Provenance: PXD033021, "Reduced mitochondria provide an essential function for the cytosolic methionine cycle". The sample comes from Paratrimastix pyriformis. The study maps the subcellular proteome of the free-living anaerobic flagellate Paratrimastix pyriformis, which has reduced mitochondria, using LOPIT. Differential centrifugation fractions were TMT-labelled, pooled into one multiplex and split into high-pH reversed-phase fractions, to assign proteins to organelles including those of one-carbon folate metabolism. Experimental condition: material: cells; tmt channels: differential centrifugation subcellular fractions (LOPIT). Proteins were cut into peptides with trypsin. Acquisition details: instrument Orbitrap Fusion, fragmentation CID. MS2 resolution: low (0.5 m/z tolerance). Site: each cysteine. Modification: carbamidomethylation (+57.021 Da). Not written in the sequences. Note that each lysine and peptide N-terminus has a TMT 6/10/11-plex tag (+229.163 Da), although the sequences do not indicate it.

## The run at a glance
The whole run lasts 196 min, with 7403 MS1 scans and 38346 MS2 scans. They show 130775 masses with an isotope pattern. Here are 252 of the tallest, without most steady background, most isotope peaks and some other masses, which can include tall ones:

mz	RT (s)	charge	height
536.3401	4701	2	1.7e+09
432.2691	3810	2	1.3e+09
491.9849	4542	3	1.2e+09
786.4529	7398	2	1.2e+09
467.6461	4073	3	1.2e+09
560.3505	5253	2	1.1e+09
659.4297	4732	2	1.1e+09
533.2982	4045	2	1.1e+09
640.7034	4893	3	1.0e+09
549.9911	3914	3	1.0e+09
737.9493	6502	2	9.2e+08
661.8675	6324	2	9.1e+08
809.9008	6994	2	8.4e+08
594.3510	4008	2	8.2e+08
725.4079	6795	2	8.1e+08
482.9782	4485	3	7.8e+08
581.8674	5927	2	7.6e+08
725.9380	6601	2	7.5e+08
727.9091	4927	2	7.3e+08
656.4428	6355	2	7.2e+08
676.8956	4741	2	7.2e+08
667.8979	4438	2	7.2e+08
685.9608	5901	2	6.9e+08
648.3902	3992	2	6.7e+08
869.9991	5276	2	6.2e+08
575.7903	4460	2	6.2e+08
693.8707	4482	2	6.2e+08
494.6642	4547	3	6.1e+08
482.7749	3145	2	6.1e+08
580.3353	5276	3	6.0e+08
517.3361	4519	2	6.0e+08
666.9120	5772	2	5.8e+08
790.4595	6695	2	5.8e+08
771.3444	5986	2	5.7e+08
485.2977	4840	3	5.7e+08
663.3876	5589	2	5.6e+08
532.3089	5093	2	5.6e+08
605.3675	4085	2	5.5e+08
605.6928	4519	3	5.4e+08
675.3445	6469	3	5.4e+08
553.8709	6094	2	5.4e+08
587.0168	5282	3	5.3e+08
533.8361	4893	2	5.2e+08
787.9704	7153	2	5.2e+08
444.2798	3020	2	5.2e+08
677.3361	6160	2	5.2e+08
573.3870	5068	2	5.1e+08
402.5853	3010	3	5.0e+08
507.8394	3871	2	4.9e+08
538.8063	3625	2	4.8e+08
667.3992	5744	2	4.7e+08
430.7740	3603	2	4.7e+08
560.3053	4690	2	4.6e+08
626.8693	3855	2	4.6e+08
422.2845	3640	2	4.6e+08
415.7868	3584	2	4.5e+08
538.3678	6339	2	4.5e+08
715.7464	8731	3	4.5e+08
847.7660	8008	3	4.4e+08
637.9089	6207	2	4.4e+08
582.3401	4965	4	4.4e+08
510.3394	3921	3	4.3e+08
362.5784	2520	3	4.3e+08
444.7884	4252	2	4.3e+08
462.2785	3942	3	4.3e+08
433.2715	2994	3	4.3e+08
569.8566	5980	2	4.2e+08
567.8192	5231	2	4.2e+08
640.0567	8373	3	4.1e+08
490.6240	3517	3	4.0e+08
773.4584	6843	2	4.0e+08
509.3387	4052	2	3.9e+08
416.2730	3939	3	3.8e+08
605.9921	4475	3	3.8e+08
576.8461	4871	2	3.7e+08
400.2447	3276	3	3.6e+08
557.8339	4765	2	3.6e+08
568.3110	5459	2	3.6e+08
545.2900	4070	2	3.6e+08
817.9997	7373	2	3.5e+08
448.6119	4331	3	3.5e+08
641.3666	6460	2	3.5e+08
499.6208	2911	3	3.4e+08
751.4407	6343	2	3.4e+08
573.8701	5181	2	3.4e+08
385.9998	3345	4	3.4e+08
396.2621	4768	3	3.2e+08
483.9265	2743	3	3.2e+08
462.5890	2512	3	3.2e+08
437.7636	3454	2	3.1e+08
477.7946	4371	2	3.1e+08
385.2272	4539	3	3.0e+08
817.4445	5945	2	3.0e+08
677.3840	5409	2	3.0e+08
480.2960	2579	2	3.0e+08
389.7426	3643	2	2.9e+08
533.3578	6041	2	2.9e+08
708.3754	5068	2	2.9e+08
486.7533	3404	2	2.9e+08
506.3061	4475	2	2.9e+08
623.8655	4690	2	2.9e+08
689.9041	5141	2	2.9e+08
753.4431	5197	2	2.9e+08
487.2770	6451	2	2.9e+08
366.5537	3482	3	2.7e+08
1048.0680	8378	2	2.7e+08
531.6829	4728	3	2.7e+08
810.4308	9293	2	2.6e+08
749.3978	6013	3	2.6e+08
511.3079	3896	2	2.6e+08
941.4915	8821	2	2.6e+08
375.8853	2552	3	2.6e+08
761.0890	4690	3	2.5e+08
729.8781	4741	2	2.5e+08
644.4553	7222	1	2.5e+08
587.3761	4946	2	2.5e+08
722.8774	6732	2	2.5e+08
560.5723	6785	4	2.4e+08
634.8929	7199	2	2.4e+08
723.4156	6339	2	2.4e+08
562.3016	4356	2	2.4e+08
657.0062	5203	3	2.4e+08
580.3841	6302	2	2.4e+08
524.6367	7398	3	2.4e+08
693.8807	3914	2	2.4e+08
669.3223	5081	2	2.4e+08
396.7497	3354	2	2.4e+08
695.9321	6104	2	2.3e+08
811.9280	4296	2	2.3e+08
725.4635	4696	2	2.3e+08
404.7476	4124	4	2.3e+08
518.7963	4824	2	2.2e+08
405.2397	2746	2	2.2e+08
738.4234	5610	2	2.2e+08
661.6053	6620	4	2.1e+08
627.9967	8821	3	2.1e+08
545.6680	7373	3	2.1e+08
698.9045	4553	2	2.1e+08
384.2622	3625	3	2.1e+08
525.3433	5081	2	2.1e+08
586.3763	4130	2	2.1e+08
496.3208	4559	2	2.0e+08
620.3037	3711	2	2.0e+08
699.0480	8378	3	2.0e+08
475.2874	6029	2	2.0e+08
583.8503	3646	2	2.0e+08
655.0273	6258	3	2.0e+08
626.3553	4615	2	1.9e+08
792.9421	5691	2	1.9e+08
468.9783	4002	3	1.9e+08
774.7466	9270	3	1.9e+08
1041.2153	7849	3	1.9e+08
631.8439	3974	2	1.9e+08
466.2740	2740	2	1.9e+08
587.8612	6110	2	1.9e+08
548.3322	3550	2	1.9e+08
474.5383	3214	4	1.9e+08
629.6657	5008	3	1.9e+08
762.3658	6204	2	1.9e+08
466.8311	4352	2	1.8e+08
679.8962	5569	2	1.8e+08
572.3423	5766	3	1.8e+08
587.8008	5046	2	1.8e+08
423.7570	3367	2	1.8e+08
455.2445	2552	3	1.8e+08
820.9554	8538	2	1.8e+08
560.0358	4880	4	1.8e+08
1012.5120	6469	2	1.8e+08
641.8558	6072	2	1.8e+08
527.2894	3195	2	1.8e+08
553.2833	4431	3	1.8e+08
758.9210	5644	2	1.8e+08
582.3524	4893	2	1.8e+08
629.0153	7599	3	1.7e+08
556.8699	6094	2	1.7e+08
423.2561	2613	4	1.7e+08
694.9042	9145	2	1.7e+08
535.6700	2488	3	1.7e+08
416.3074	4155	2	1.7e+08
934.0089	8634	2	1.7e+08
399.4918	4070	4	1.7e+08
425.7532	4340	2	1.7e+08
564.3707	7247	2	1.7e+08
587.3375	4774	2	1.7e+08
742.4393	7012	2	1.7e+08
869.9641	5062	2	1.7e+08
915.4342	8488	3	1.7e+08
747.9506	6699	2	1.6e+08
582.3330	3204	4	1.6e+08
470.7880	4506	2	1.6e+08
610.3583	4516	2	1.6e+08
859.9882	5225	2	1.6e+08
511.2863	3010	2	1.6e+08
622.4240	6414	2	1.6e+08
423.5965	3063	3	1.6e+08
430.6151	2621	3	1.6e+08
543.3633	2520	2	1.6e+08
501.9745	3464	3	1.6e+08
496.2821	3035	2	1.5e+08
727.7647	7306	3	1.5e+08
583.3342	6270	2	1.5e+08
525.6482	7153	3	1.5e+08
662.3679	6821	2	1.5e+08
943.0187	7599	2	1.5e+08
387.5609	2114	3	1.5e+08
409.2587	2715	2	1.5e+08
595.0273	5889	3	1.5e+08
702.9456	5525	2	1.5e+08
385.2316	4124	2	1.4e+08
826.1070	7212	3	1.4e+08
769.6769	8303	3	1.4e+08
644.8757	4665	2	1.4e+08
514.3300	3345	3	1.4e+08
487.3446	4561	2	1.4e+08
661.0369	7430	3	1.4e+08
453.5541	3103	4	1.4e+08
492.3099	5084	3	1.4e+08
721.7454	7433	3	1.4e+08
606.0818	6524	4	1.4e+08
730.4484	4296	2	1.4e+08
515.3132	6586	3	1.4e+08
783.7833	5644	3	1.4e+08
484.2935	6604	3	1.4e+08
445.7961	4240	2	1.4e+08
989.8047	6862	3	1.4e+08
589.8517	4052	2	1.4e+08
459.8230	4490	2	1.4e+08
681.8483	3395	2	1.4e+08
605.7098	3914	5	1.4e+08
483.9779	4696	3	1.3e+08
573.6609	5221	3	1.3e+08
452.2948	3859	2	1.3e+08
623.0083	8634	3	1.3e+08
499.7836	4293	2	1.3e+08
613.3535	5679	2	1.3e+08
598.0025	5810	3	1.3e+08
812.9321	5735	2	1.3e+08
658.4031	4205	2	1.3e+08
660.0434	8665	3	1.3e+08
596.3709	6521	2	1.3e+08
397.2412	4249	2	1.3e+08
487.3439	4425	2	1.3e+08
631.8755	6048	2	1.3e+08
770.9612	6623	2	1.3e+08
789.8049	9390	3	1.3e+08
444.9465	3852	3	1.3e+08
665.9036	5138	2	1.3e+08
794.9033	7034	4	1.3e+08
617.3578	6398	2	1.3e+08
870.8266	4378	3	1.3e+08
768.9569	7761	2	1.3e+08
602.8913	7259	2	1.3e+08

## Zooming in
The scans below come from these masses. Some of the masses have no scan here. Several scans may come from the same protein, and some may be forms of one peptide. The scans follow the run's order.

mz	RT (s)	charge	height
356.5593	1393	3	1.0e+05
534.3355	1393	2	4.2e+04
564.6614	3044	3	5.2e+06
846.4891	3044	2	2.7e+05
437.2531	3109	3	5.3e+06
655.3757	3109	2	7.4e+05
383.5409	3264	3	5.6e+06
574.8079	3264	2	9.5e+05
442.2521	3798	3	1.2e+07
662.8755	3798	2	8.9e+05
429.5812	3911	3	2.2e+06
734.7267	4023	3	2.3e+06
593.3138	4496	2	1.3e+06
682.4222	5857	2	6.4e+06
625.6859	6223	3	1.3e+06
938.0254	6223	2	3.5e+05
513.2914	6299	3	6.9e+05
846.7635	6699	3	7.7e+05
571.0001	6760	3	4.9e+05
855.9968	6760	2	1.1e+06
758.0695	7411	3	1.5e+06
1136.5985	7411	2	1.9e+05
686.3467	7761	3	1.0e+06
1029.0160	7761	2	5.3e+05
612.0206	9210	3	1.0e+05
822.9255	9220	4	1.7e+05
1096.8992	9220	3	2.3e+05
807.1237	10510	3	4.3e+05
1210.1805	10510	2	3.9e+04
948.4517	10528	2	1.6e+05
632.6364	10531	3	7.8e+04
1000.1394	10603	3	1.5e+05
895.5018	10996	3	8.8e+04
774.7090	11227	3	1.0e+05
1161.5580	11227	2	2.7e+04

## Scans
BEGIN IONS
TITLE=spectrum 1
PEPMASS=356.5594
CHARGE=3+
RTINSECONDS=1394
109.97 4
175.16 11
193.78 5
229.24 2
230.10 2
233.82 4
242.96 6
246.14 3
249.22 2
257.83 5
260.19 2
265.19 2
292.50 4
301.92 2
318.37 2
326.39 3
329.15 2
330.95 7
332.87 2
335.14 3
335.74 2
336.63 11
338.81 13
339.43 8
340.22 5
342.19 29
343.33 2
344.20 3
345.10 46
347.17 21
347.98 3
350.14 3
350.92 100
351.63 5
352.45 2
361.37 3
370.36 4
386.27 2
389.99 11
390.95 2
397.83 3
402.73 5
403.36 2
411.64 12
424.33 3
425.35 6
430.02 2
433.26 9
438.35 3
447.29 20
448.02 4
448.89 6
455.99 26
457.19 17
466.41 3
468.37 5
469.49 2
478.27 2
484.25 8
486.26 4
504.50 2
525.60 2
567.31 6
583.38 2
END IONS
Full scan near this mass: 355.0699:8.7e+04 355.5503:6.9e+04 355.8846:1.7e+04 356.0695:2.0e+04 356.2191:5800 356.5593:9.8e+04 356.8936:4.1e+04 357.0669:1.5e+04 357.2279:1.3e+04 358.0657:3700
Matched peaks: y1 (175.16), y2 (246.14), y3 (347.17), y4 (484.25), y5 (583.38), y6^2 (342.19), b1 (386.27), b5^2 (411.64), b6^2 (447.29), precursor-H2O^3 (350.92), imm(H) (109.97)
Best match: RVVHTAR
Est. probability: 99%
Other candidates: n/a
Protein: Nucleolar MIF4G domain-containing protein 1 (PAPYR_12533, A0ABQ8U1R6)

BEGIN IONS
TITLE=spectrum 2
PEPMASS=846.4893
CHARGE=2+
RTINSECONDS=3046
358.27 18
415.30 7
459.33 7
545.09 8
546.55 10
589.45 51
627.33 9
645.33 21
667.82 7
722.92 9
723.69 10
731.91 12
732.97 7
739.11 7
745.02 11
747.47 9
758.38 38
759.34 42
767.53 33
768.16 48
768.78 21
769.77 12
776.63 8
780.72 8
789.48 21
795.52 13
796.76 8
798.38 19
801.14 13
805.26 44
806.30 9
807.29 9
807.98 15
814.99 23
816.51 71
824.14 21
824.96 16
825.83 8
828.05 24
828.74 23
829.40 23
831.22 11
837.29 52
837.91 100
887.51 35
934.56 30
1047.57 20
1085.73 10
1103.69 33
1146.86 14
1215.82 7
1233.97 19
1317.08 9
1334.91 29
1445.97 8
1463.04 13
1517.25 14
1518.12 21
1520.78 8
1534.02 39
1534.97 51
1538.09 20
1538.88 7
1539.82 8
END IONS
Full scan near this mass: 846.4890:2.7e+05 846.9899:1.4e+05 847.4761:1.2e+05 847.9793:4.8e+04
Matched peaks: y3 (589.45), y5 (805.26), y6 (934.56), y7 (1047.57), y8 (1146.86), y9 (1233.97), y10 (1334.91), y10^2 (667.82), b1 (358.27), b2 (459.33), b3 (546.55), b4 (645.33), b5 (758.38), b6 (887.51), b8 (1103.69), b10 (1518.12), b10^2 (759.34), y9-H2O (1215.82), b4-H2O (627.33), b8-H2O (1085.73), precursor-H2O^2 (837.91), y5+i (806.30)
Best match: QTSVIESEGKR
Est. probability: 99%
Other candidates: n/a
Protein: SPFH/Band 7/PHB domain protein (PAPYR_7212, A0ABQ8UFV8)

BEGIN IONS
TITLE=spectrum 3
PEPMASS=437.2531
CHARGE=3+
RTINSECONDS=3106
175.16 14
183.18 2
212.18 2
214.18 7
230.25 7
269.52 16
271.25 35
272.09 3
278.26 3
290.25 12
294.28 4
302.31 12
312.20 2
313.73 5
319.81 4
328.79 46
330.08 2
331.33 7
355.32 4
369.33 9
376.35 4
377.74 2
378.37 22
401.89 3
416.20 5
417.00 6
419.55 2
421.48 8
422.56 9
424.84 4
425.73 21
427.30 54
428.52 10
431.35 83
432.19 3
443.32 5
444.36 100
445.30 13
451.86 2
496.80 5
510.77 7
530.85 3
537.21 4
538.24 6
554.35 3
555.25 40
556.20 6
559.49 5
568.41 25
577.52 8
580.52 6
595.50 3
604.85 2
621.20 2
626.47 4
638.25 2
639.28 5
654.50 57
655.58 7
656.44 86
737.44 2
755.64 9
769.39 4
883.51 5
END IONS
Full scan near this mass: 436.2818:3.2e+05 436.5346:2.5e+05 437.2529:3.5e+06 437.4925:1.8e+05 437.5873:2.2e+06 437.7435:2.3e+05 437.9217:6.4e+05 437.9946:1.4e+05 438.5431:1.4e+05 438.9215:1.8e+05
Matched peaks: y1 (175.16), y2 (290.25), y3 (427.30), y4 (555.25), y4^2 (278.26), y5 (656.44), y5^2 (328.79), y6 (769.39), b1 (331.33), b2 (444.36), b3^2 (271.25), b4 (654.50), b5 (755.64), b5^2 (378.37), b8^2 (568.41), b5-H2O^2 (369.33), precursor-H2O^3 (431.35), b2+i (445.30), y4+i (556.20), b4+i (655.58)
Best match: TLPITQHDR
Est. probability: 99%
Other candidates: n/a
Protein: Pre-mRNA-splicing factor SYF1 (PAPYR_5977, A0ABQ8ULS6)

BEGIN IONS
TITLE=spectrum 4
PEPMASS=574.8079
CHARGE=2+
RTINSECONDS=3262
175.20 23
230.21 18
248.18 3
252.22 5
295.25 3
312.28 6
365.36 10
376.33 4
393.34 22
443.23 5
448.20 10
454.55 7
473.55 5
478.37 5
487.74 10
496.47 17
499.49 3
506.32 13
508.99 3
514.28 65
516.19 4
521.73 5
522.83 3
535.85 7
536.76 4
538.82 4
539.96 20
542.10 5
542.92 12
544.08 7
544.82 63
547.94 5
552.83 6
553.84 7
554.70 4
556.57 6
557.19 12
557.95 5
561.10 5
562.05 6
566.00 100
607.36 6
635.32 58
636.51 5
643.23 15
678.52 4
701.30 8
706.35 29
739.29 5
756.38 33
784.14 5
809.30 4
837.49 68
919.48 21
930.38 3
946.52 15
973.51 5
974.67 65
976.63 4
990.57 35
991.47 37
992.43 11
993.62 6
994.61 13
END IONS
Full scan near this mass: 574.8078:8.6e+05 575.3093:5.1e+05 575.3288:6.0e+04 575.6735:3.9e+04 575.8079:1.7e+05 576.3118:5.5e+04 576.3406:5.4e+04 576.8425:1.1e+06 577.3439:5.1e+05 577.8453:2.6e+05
Matched peaks: y1 (175.20), y2 (312.28), y3 (443.23), y4 (514.28), y5 (643.23), y6 (756.38), b1 (393.34), b2 (506.32), b3 (635.32), b4 (706.35), b5 (837.49), b6 (974.67), b6^2 (487.74), y2-NH3 (295.25), y6-NH3 (739.29), a1 (365.36), a2 (478.37), a3 (607.36), a6 (946.52), precursor-H2O^2 (566.00), b3+i (636.51)
Best match: YLEAMHR
Est. probability: 99%
Other candidates: n/a
Protein: SPFH/Band 7/PHB domain protein (PAPYR_7212, A0ABQ8UFV8)

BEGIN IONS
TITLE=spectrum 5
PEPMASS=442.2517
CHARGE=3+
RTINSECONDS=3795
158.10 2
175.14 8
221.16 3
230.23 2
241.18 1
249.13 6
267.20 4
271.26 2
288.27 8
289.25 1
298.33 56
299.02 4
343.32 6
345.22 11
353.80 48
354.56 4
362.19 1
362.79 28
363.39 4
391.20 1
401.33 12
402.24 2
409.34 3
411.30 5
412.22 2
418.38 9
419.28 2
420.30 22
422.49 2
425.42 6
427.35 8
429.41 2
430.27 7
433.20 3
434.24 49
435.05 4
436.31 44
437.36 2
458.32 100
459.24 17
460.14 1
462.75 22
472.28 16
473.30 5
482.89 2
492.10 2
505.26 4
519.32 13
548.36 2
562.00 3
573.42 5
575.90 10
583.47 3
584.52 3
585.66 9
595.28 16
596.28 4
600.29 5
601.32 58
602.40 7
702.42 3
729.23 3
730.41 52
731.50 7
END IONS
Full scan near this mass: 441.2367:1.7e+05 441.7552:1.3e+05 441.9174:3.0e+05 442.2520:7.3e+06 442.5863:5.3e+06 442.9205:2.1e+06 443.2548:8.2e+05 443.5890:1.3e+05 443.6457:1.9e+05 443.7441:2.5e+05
Matched peaks: y1 (175.14), y2 (288.27), y3 (401.33), y4 (458.32), y5 (595.28), y5^2 (298.33), y6^2 (362.79), y7^2 (427.35), b1 (343.32), b2 (472.28), b3 (601.32), b4 (730.41), b5^2 (434.24), b6^2 (462.75), b7^2 (519.32), b8^2 (575.90), y6-H2O^2 (353.80), y7-H2O^2 (418.38), a3 (573.42), precursor-H2O^3 (436.31), y3+i (402.24), y4+i (459.24), b2+i (473.30), y5+i (596.28), b3+i (602.40), b4+i (731.50)
Best match: LEEEHGLIR
Est. probability: 99%
Other candidates: n/a
Protein: Pre-mRNA-splicing factor SYF1 (PAPYR_5977, A0ABQ8ULS6)

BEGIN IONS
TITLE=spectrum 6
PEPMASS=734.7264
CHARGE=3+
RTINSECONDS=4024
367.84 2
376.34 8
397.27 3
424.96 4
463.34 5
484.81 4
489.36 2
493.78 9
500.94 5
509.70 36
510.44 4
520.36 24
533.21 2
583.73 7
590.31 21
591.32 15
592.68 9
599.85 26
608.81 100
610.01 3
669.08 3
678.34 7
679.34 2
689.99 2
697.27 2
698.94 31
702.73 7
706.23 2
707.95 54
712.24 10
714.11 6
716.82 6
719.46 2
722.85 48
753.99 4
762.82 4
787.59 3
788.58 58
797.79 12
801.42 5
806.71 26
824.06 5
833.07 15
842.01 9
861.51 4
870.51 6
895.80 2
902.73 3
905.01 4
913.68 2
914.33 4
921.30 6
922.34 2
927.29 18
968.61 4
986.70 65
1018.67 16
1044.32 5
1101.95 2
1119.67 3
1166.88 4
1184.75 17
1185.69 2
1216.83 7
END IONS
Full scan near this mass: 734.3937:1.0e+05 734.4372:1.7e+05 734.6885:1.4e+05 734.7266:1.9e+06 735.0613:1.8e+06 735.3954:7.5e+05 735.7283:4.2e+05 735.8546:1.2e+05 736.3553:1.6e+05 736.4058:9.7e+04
Matched peaks: y1 (376.34), y2 (463.34), y3 (520.36), y8 (1018.67), y9 (1119.67), y10 (1216.83), y10^2 (608.81), y12^2 (707.95), b3 (489.36), b4 (590.31), b6 (788.58), b8 (986.70), b10 (1184.75), b12^2 (698.94), b15^2 (842.01), b16^2 (870.51), y10-H2O^2 (599.85), b8-H2O (968.61), b15-H2O^2 (833.07), y6 or b14^2 (806.71), b10+i (1185.69)
Best match: ASTTPTPTPTPDQSAGSK
Est. probability: 99%
Other candidates: n/a
Protein: Structural maintenance of chromosomes protein 1 (PAPYR_10538, A0ABQ8U5Q9)

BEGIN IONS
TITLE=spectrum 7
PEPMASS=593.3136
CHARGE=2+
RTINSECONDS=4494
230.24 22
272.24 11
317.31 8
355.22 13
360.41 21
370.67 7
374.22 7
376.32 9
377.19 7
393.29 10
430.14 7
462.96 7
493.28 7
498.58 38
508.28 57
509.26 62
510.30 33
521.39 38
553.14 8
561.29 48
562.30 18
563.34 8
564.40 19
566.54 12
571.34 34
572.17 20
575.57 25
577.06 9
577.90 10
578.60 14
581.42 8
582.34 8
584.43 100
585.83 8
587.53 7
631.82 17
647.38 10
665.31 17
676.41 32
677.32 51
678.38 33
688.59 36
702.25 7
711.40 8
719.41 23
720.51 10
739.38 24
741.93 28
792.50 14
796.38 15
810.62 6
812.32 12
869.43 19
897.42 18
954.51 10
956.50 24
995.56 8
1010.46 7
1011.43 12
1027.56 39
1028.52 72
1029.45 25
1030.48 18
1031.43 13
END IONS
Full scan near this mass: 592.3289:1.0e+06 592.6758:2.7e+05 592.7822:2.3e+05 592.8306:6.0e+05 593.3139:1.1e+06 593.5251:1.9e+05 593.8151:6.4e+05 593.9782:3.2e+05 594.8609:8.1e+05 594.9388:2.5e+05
Matched peaks: y7 (665.31), y8 (812.32), y9 (869.43), b1 (317.31), b2 (374.22), b3 (521.39), b5 (739.38), b6 (796.38), b7 (897.42), b8 (954.51), b9 (1011.43), y5-NH3 (430.14), y7-H2O (647.38), a3 (493.28), a4 (564.40), precursor-H2O^2 (584.43)
Best match: SGFAFGTGGR
Est. probability: 99%
Other candidates: n/a
Protein: Uncharacterized protein (PAPYR_3567, A0ABQ8UN03)

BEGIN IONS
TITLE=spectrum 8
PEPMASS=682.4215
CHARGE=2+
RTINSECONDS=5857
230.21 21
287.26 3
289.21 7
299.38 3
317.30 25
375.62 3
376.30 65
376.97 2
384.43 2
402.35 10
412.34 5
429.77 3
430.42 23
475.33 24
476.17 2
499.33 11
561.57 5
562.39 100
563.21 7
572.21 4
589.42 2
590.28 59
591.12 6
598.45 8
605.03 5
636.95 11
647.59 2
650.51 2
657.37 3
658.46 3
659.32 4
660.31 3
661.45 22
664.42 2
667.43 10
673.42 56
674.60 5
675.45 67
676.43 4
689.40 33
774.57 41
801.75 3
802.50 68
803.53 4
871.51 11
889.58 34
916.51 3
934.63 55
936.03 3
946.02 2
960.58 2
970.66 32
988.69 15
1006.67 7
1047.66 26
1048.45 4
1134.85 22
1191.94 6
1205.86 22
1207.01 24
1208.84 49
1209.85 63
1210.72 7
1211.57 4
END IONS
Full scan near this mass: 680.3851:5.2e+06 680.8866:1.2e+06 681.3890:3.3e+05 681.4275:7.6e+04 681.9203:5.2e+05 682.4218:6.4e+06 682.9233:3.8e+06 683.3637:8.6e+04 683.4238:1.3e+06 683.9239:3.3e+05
Matched peaks: y1 (376.30), y2 (475.33), y4 (675.45), y5 (774.57), y6 (934.63), y7 (1047.66), b1 (317.30), b2 (430.42), b3 (590.28), b4 (689.40), b5 (802.50), b6 (889.58), b7 (988.69), y4-NH3 (658.46), y6-H2O (916.51), b2-H2O (412.34), b6-H2O (871.51), b7-H2O (970.66), a1 (289.21), a2 (402.35), a4 (661.45), a7 (960.58), y3 or a3 (562.39), precursor-H2O^2 (673.42), y2+i (476.17), b3+i (591.12), y4+i (676.43), b5+i (803.53)
Best match: SLCVISVK
Est. probability: 99%
Other candidates: n/a
Protein: 60S ribosomal protein L23 (PAPYR_3987, A0ABQ8UN69)

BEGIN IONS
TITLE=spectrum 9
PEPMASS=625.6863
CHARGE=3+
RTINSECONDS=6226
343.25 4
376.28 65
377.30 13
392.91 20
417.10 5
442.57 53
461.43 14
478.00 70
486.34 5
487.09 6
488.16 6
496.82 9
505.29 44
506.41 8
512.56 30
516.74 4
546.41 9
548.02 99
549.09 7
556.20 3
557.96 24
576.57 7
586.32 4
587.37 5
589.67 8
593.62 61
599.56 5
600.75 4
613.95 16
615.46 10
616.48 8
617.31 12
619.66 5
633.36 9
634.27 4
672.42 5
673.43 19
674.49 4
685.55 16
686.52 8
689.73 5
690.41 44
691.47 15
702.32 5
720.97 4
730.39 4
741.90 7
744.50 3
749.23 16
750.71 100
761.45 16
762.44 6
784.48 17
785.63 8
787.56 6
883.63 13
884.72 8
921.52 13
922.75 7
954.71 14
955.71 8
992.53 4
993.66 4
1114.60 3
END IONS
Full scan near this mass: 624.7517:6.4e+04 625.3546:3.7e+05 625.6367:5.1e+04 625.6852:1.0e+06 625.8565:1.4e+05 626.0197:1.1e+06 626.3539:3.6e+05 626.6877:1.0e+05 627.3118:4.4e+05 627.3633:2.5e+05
Matched peaks: y1 (376.28), y2 (505.29), y3 (633.36), y4 (690.41), y5 (761.45), y6 (921.52), y6^2 (461.43), y7 (992.53), y7^2 (496.82), y8^2 (546.41), b4 (586.32), b5 (685.55), b6 (784.48), b6^2 (392.91), b7 (883.63), b7^2 (442.57), b8 (954.71), b8^2 (478.00), b9 (1114.60), b9^2 (557.96), b10^2 (593.62), b13^2 (750.71), y3-H2O (615.46), y4-NH3 (673.43), y5-NH3 (744.50), y1+i (377.30), y2+i (506.41), y3+i (634.27), y4-NH3+i (674.49), b5+i (686.52), y4+i (691.47), y5+i (762.44), b6+i (785.63), b7+i (884.72), b8+i (955.71)
Best match: DVAAVVVACAGQEK
Est. probability: 99%
Other candidates: n/a
Protein: Nucleolar MIF4G domain-containing protein 1 (PAPYR_12533, A0ABQ8U1R6)

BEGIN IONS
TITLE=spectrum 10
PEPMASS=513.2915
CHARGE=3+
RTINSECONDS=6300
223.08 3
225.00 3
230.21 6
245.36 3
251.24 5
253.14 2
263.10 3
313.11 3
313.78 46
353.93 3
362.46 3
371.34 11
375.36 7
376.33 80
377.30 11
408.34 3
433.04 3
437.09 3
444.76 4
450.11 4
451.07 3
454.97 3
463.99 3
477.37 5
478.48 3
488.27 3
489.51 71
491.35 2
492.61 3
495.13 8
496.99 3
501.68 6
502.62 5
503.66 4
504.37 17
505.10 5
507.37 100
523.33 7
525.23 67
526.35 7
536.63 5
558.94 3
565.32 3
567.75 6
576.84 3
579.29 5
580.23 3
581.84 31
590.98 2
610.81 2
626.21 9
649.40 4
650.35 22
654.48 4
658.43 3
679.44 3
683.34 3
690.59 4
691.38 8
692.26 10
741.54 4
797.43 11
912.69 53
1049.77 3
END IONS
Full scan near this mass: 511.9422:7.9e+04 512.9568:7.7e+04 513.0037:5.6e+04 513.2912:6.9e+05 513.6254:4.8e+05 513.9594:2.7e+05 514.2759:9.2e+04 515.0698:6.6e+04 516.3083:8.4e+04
Matched peaks: y1 (376.33), y2 (489.51), y3^2 (313.78), y4 (741.54), y4^2 (371.34), y5^2 (444.76), b3 (579.29), b4 (650.35), b5 (797.43), b6 (912.69), b7^2 (525.23), precursor-H2O^3 (507.37)
Best match: FMAAFDHIK
Est. probability: 99%
Other candidates: n/a
Protein: Structural maintenance of chromosomes protein 1 (PAPYR_10538, A0ABQ8U5Q9)

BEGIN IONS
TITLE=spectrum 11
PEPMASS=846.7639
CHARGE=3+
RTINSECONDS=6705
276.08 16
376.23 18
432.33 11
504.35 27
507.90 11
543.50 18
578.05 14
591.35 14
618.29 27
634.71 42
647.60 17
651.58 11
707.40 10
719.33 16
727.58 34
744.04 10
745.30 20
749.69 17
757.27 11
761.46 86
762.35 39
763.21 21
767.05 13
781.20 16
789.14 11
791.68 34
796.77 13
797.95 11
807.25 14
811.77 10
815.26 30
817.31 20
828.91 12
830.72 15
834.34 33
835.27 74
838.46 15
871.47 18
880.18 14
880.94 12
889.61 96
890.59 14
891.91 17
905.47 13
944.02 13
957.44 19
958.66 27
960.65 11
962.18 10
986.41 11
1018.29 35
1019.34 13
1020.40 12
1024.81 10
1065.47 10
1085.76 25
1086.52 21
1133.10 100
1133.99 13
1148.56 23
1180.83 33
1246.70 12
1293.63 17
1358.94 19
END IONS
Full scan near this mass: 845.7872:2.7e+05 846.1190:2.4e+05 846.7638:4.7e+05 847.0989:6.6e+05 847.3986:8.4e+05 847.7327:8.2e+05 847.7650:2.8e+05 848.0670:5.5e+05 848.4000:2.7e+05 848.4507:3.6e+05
Matched peaks: y1 (376.23), y3 (504.35), y5 (719.33), y6 (834.34), y7 (905.47), y8 (1065.47), y9 (1180.83), y10 (1293.63), y10^2 (647.60), y11^2 (727.58), y13^2 (791.68), y15^2 (889.61), b3 (591.35), b5 (761.46), b7 (957.44), b9 (1085.76), b11 (1358.94), b17^2 (1018.29), b16-H2O^2 (958.66), b13^2 or y6-NH3 (817.31), b5+i (762.35)
Best match: ITM[Oxidation]GLPVGACIN[Deamidated]CADNTGAK
Est. probability: 98%
Other candidates: n/a
Protein: 60S ribosomal protein L23 (PAPYR_3987, A0ABQ8UN69)

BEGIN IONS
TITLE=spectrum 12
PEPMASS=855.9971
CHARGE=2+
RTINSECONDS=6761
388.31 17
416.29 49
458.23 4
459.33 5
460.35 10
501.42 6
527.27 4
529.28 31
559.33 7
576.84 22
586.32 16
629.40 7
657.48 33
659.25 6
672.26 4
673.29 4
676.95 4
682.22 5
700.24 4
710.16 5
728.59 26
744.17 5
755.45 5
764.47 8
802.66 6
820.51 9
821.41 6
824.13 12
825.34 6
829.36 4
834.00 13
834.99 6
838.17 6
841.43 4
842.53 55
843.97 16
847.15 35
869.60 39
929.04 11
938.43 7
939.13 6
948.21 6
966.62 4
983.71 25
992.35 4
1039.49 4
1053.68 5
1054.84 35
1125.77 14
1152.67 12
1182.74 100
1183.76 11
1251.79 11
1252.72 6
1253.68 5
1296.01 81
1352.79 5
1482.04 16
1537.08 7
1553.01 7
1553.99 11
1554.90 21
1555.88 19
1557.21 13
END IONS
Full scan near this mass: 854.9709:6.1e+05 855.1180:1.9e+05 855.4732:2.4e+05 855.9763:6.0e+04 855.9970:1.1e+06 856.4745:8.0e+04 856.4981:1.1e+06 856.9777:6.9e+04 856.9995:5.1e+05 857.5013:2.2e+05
Matched peaks: y4 (460.35), y5 (559.33), y8 (869.60), y9 (983.71), y10 (1054.84), y11 (1125.77), y12 (1182.74), y13 (1296.01), b1 (416.29), b2 (529.28), b3 (586.32), b4 (657.48), b5 (728.59), b6 (842.53), b8 (1053.68), b9 (1152.67), b10 (1251.79), b11 (1352.79), b13 (1537.08), y7-NH3 (755.45), y9-NH3 (966.62), a1 (388.31), a2 (501.42), a4 (629.40), precursor-H2O^2 (847.15), y12+i (1183.76), b10+i (1252.72)
Best match: WIGAANPNVVTIAR
Est. probability: 99%
Other candidates: n/a
Protein: Desumoylating isopeptidase 1 (PAPYR_4637, A0ABQ8UJD4)

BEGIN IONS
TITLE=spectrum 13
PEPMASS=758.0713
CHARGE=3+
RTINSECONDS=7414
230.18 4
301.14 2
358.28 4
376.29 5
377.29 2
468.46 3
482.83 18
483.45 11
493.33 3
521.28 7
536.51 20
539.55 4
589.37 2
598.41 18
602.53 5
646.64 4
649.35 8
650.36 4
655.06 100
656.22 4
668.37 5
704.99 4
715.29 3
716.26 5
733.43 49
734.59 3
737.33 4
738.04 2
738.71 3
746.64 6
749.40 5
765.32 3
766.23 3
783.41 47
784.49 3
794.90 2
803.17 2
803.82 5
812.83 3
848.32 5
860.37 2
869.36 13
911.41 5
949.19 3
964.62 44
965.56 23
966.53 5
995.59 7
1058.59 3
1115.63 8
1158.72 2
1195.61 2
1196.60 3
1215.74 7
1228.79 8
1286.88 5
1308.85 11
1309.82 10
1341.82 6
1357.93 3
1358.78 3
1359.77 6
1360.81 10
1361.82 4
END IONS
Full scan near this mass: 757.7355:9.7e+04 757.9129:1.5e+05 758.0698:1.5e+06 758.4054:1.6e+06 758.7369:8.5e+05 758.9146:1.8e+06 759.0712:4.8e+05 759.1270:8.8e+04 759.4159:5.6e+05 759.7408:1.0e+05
Matched peaks: y1 (376.29), y2 (536.51), y3 (649.35), y6 (964.62), y6^2 (482.83), y7^2 (539.55), b3 (602.53), b8 (1195.61), b8^2 (598.41), b9 (1308.85), b9^2 (655.06), b13^2 (869.36), y3+i (650.36), y6+i (965.56), b9+i (1309.82)
Best match: QMIYSTQNLPSMLCK
Est. probability: 99%
Other candidates: n/a
Protein: SPFH/Band 7/PHB domain protein (PAPYR_7212, A0ABQ8UFV8)

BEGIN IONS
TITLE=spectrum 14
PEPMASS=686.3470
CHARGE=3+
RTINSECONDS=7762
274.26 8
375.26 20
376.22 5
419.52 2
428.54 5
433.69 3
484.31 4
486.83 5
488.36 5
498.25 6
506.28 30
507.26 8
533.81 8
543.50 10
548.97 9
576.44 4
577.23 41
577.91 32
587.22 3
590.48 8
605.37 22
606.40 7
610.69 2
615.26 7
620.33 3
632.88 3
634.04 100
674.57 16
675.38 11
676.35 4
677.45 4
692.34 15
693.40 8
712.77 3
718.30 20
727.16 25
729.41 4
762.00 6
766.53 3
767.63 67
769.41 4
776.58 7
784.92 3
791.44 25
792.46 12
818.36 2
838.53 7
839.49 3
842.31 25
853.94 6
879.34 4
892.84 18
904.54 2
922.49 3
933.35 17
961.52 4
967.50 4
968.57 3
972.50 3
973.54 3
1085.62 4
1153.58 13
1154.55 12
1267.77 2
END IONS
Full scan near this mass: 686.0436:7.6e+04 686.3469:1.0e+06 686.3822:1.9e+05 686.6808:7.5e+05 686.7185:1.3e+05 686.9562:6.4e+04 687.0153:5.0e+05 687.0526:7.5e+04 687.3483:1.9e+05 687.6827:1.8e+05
Matched peaks: y2 (274.26), y3 (375.26), y4 (506.28), y5 (605.37), y7 (791.44), y8 (904.54), y9 (961.52), b5 (838.53), b6 (967.50), b7^2 (548.97), b8 (1153.58), b8^2 (577.23), b9^2 (634.04), b11^2 (727.16), b12^2 (776.58), b13^2 (842.31), b14^2 (892.84), y4-H2O (488.36), b10-H2O^2 (674.57), b12-H2O^2 (767.63), y6 or y12^2 (692.34), y3+i (376.22), y4+i (507.26), y5+i (606.40), y7+i (792.46), b5+i (839.49), b6+i (968.57)
Best match: ACDVYEEGLVSVMTVR
Est. probability: 99%
Other candidates: n/a
Protein: Pre-mRNA-splicing factor SYF1 (PAPYR_5977, A0ABQ8ULS6)

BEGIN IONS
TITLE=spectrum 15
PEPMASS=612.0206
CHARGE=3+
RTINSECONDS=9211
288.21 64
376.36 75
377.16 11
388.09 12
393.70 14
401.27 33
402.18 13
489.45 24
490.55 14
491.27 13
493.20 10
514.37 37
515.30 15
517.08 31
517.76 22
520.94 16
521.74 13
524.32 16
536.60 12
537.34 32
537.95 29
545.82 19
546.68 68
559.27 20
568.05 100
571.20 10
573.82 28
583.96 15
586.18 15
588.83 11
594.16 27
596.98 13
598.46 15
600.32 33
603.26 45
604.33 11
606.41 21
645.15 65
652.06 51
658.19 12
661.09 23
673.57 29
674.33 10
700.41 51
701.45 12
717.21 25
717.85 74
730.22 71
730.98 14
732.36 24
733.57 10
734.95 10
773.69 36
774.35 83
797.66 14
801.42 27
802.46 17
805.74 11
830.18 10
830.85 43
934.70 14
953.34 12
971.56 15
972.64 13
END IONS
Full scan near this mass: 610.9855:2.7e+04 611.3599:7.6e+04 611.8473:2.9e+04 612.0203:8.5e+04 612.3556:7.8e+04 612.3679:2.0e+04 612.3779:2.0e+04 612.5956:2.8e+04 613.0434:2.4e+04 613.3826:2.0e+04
Matched peaks: y2 (288.21), y3 (401.27), y4 (514.37), y5 (700.41), y6 (801.42), y8 (971.56), y11^2 (645.15), b5 (732.36), b8^2 (517.08), b9^2 (568.05), b10^2 (661.09), b11^2 (717.85), b12^2 (774.35), b13^2 (830.85), b10-H2O^2 (652.06), y4+i (515.30), y5+i (701.45), y6+i (802.46)
Best match: QSTSVMGLTWLIIR
Est. probability: 99%
Other candidates: n/a
Protein: Calponin-homology (CH) domain-containing protein (PAPYR_4786, A0ABQ8UJ58)

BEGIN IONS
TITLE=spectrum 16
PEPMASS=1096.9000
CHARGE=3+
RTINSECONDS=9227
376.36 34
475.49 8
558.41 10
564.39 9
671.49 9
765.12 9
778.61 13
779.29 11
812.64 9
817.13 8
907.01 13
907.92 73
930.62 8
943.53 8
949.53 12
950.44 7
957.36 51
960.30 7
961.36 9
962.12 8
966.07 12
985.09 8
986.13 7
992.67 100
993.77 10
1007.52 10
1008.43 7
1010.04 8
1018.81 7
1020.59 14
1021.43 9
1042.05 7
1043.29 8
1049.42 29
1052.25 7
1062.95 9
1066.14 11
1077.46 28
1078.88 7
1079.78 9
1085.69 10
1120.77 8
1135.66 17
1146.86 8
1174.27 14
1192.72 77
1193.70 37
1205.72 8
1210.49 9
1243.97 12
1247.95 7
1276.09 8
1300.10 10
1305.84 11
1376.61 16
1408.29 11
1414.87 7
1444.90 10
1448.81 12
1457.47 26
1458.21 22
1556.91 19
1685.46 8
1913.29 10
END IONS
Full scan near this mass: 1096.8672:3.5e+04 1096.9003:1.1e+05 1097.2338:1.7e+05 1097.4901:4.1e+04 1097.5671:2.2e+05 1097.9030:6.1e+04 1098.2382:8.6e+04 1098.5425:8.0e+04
Matched peaks: y1 (376.36), y2 (475.49), y6 (949.53), y7 (1020.59), y8 (1135.66), y9 (1192.72), y10 (1305.84), y11 (1376.61), b4 (558.41), b5 (671.49), b11 (1243.97), b14 (1556.91), b14^2 (779.29), b16^2 (907.92), b17 (1913.29), b17^2 (957.36), b18^2 (992.67), b19^2 (1049.42), b20^2 (1077.46), b27^2 (1457.47), y6+i (950.44), y7+i (1021.43), y9+i (1193.70)
Best match: VGTALGAEESVAELQEVALGDADDDEVK
Est. probability: 90%
Other candidates: n/a
Protein: Nucleolar MIF4G domain-containing protein 1 (PAPYR_12533, A0ABQ8U1R6)

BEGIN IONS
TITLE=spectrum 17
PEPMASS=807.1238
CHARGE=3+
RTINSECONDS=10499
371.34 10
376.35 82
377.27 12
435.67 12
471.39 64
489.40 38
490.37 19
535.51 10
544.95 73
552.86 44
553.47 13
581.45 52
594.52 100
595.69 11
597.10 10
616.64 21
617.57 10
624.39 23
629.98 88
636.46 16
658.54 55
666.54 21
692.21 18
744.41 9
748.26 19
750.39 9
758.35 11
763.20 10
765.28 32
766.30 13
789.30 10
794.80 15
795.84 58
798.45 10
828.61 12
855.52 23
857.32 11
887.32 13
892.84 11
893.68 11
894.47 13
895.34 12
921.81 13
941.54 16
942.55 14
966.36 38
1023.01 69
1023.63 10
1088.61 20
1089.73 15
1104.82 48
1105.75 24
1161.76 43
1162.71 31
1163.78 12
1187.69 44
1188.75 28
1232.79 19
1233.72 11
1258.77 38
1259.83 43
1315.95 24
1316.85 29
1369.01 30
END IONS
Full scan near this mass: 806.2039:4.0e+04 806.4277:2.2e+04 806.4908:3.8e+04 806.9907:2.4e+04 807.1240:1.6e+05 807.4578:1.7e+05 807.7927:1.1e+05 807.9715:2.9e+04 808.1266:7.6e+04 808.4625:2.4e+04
Matched peaks: y1 (376.35), y2 (489.40), y3 (636.46), y5 (894.47), y7 (1104.82), y7^2 (552.86), y8 (1161.76), y8^2 (581.45), y9 (1232.79), y10^2 (666.54), b7 (941.54), b8 (1088.61), b9 (1187.69), b9^2 (594.52), b10 (1258.77), b10^2 (629.98), b11^2 (658.54), b15^2 (892.84), b16^2 (966.36), b17^2 (1023.01), y2-H2O (471.39), y1+i (377.27), b8+i (1089.73), y7+i (1105.75), y8+i (1162.71), b9+i (1188.75), y9+i (1233.72)
Best match: LTPAEEAFVAGPLEEFLK
Est. probability: 99%
Other candidates: n/a
Protein: Desumoylating isopeptidase 1 (PAPYR_4637, A0ABQ8UJD4)

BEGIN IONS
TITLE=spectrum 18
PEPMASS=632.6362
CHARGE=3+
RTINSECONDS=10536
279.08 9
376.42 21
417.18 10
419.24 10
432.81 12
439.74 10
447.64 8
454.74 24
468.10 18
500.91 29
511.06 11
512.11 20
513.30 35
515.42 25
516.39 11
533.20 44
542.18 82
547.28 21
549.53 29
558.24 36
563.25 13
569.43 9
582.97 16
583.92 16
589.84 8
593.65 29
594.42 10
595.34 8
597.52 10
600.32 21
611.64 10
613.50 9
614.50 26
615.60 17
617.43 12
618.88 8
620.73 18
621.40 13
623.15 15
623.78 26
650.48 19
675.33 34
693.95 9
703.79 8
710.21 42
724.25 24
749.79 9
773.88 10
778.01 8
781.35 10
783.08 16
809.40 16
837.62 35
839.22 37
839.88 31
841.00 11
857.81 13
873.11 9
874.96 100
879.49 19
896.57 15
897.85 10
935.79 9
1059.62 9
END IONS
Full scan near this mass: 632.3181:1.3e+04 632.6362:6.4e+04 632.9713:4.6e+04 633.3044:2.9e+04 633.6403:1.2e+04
Matched peaks: y5 (547.28), y6 (710.21), y7 (781.35), y8 (896.57), y9 (1059.62), b4 (724.25), b5 (837.62), b7^2 (558.24), b9^2 (675.33), b11^2 (783.08), b12^2 (839.22), b13^2 (874.96)
Best match: DFTMIYDAYSQLAE
Est. probability: 90%
Other candidates: n/a
Protein: Pre-mRNA-splicing factor SYF1 (PAPYR_5977, A0ABQ8ULS6)

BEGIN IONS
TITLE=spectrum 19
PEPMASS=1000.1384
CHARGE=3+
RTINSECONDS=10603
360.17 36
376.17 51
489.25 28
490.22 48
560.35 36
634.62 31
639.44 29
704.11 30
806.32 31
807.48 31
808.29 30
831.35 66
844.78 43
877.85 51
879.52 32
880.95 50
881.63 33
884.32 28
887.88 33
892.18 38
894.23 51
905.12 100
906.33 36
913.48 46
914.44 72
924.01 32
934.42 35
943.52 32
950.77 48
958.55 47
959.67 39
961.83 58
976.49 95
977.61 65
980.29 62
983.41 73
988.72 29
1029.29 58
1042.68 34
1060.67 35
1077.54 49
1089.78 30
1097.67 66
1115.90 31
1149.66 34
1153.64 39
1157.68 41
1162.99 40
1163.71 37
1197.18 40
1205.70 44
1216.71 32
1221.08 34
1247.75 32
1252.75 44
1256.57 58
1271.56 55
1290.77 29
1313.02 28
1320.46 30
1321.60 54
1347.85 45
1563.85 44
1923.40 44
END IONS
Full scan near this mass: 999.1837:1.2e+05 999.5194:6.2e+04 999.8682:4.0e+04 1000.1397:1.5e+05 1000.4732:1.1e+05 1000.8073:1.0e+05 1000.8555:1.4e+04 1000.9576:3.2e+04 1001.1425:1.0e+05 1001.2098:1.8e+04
Matched peaks: y3 (360.17), y4 (489.25), y5 (560.35), y7 (806.32), y9 (976.49), y10 (1077.54), y12 (1321.60), b6 (913.48), b7 (1042.68), b8 (1157.68), b12 (1563.85), b14^2 (905.12), b15^2 (961.83), b19^2 (1162.99), b22^2 (1320.46), b19-H2O^2 (1153.64), y9+i (977.61)
Best match: DVDQLIEDTSSMNMLTGLMDAEANR
Est. probability: 90%
Other candidates: n/a
Protein: SPFH/Band 7/PHB domain protein (PAPYR_7212, A0ABQ8UFV8)

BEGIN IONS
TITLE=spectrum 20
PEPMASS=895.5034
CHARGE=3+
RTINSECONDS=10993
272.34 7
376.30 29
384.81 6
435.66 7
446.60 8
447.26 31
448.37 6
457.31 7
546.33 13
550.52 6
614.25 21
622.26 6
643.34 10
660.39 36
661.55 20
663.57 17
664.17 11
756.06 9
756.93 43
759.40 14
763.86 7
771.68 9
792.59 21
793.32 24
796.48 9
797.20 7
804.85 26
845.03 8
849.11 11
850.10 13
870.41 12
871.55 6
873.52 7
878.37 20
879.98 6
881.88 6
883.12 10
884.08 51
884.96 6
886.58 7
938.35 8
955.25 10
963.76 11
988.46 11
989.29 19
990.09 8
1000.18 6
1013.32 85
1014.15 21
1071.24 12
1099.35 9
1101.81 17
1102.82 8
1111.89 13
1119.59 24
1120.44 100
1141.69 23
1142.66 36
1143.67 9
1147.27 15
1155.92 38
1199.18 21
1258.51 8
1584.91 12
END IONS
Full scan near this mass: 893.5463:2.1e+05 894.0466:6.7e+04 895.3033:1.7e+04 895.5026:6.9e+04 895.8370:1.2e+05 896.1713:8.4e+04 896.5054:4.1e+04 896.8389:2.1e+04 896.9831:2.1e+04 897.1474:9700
Matched peaks: y1 (376.30), y2 (447.26), y3 (546.33), y4 (660.39), y5 (759.40), y6 (873.52), y7 (988.46), y8 (1101.81), y10^2 (622.26), b6 (870.41), b10^2 (664.17), b12^2 (756.93), b13^2 (792.59), b14^2 (849.11), b16^2 (963.76), b17^2 (1013.32), b19^2 (1119.59), y4-NH3 (643.34), y2+i (448.37), y4+i (661.55), b6+i (871.55), y8+i (1102.82)
Best match: PSPFIVLDEVDAALDNVNVAK
Est. probability: 99%
Other candidates: n/a
Protein: Structural maintenance of chromosomes protein 1 (PAPYR_10538, A0ABQ8U5Q9)

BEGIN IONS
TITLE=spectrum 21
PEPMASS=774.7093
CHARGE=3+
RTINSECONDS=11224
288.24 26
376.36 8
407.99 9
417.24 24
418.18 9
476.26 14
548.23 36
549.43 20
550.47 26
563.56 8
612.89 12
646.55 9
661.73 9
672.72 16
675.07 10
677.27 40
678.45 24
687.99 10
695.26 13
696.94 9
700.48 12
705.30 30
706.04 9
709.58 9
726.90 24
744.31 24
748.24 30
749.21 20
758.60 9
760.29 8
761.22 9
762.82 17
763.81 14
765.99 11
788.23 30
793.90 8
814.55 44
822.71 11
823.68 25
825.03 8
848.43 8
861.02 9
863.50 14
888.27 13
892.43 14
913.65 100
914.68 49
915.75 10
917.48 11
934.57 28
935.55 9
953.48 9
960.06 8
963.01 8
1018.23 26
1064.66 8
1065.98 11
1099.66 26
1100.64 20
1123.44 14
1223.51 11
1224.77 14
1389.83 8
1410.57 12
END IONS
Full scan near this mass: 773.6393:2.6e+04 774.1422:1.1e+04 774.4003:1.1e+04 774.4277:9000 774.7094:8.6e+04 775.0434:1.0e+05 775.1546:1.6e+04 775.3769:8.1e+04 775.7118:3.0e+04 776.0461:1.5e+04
Matched peaks: y2 (288.24), y3 (417.24), y4 (548.23), y5 (677.27), y6 (748.24), y7 (934.57), y9 (1223.51), y10^2 (705.30), b6 (814.55), b7 (913.65), b8 (1099.66), b8^2 (550.47), b10^2 (695.26), b11^2 (788.23), b12^2 (823.68), b13^2 (888.27), b14^2 (953.48), b15^2 (1018.23), y7-NH3 (917.48), y3+i (418.18), b7+i (914.68), y7+i (935.55), b8+i (1100.64)
Best match: VDDLAAVWCEWAEMELR
Est. probability: 99%
Other candidates: n/a
Protein: Pre-mRNA-splicing factor SYF1 (PAPYR_5977, A0ABQ8ULS6)

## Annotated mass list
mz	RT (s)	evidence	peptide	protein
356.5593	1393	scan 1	RVVHTAR	Nucleolar MIF4G domain-containing protein 1 (A0ABQ8U1R6)
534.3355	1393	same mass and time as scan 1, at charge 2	RVVHTAR	Nucleolar MIF4G domain-containing protein 1 (A0ABQ8U1R6)
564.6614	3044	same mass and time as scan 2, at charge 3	QTSVIESEGKR	SPFH/Band 7/PHB domain protein (A0ABQ8UFV8)
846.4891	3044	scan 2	QTSVIESEGKR	SPFH/Band 7/PHB domain protein (A0ABQ8UFV8)
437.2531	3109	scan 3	TLPITQHDR	Pre-mRNA-splicing factor SYF1 (A0ABQ8ULS6)
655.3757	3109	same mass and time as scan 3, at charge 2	TLPITQHDR	Pre-mRNA-splicing factor SYF1 (A0ABQ8ULS6)
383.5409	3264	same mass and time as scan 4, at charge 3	YLEAMHR	SPFH/Band 7/PHB domain protein (A0ABQ8UFV8)
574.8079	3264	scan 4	YLEAMHR	SPFH/Band 7/PHB domain protein (A0ABQ8UFV8)
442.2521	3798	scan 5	LEEEHGLIR	Pre-mRNA-splicing factor SYF1 (A0ABQ8ULS6)
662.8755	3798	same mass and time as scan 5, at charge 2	LEEEHGLIR	Pre-mRNA-splicing factor SYF1 (A0ABQ8ULS6)
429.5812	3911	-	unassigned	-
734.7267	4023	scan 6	ASTTPTPTPTPDQSAGSK	Structural maintenance of chromosomes protein 1 (A0ABQ8U5Q9)
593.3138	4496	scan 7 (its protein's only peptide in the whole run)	SGFAFGTGGR	Uncharacterized protein (A0ABQ8UN03) (rests on one peptide)
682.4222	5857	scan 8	SLCVISVK	60S ribosomal protein L23 (A0ABQ8UN69)
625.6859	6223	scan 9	DVAAVVVACAGQEK	Nucleolar MIF4G domain-containing protein 1 (A0ABQ8U1R6)
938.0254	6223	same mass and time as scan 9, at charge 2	DVAAVVVACAGQEK	Nucleolar MIF4G domain-containing protein 1 (A0ABQ8U1R6)
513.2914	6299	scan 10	FMAAFDHIK	Structural maintenance of chromosomes protein 1 (A0ABQ8U5Q9)
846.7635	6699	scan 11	ITM[Oxidation]GLPVGACIN[Deamidated]CADNTGAK	60S ribosomal protein L23 (A0ABQ8UN69)
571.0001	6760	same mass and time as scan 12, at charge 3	WIGAANPNVVTIAR	Desumoylating isopeptidase 1 (A0ABQ8UJD4)
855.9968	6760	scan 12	WIGAANPNVVTIAR	Desumoylating isopeptidase 1 (A0ABQ8UJD4)
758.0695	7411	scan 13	QMIYSTQNLPSMLCK	SPFH/Band 7/PHB domain protein (A0ABQ8UFV8)
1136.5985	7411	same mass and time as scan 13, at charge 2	QMIYSTQNLPSMLCK	SPFH/Band 7/PHB domain protein (A0ABQ8UFV8)
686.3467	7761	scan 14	ACDVYEEGLVSVMTVR	Pre-mRNA-splicing factor SYF1 (A0ABQ8ULS6)
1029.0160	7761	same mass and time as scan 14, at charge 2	ACDVYEEGLVSVMTVR	Pre-mRNA-splicing factor SYF1 (A0ABQ8ULS6)
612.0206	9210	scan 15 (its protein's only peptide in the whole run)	QSTSVMGLTWLIIR	Calponin-homology (CH) domain-containing protein (A0ABQ8UJ58) (rests on one peptide)
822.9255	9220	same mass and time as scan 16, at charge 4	VGTALGAEESVAELQEVALGDADDDEVK	Nucleolar MIF4G domain-containing protein 1 (A0ABQ8U1R6)
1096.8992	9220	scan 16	VGTALGAEESVAELQEVALGDADDDEVK	Nucleolar MIF4G domain-containing protein 1 (A0ABQ8U1R6)
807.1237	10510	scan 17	LTPAEEAFVAGPLEEFLK	Desumoylating isopeptidase 1 (A0ABQ8UJD4)
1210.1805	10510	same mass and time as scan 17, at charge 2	LTPAEEAFVAGPLEEFLK	Desumoylating isopeptidase 1 (A0ABQ8UJD4)
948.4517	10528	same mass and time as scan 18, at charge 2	DFTMIYDAYSQLAE	Pre-mRNA-splicing factor SYF1 (A0ABQ8ULS6)
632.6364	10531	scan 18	DFTMIYDAYSQLAE	Pre-mRNA-splicing factor SYF1 (A0ABQ8ULS6)
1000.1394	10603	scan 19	DVDQLIEDTSSMNMLTGLMDAEANR	SPFH/Band 7/PHB domain protein (A0ABQ8UFV8)
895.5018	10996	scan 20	PSPFIVLDEVDAALDNVNVAK	Structural maintenance of chromosomes protein 1 (A0ABQ8U5Q9)
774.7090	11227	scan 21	VDDLAAVWCEWAEMELR	Pre-mRNA-splicing factor SYF1 (A0ABQ8ULS6)
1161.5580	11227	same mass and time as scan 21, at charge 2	VDDLAAVWCEWAEMELR	Pre-mRNA-splicing factor SYF1 (A0ABQ8ULS6)

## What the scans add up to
- Scans 1, 9 and 16: 3 peptides of Nucleolar MIF4G domain-containing protein 1 (PAPYR_12533, A0ABQ8U1R6). These scans cover residues 540-553, 597-603 and 800-827 of its 853 residues.
- Scans 2, 4, 13 and 19: 4 peptides of SPFH/Band 7/PHB domain protein (PAPYR_7212, A0ABQ8UFV8). These scans cover residues 155-169, 183-207, 252-262 and 322-328 of its 393 residues.
- Scans 3, 5, 14, 18 and 21: 5 peptides of Pre-mRNA-splicing factor SYF1 (PAPYR_5977, A0ABQ8ULS6). These scans cover residues 122-130, 259-288, 398-414 and 575-583 of its 905 residues.
- Scans 6, 10 and 20: 3 peptides of Structural maintenance of chromosomes protein 1 (PAPYR_10538, A0ABQ8U5Q9). These scans cover residues 12-20, 162-182 and 257-274 of its 365 residues.
- Scans 8 and 11: 2 peptides of 60S ribosomal protein L23 (PAPYR_3987, A0ABQ8UN69). These scans cover residues 398-425 of its 522 residues.
- Scans 12 and 17: 2 peptides of Desumoylating isopeptidase 1 (PAPYR_4637, A0ABQ8UJD4). These scans cover residues 248-265 and 438-451 of its 464 residues.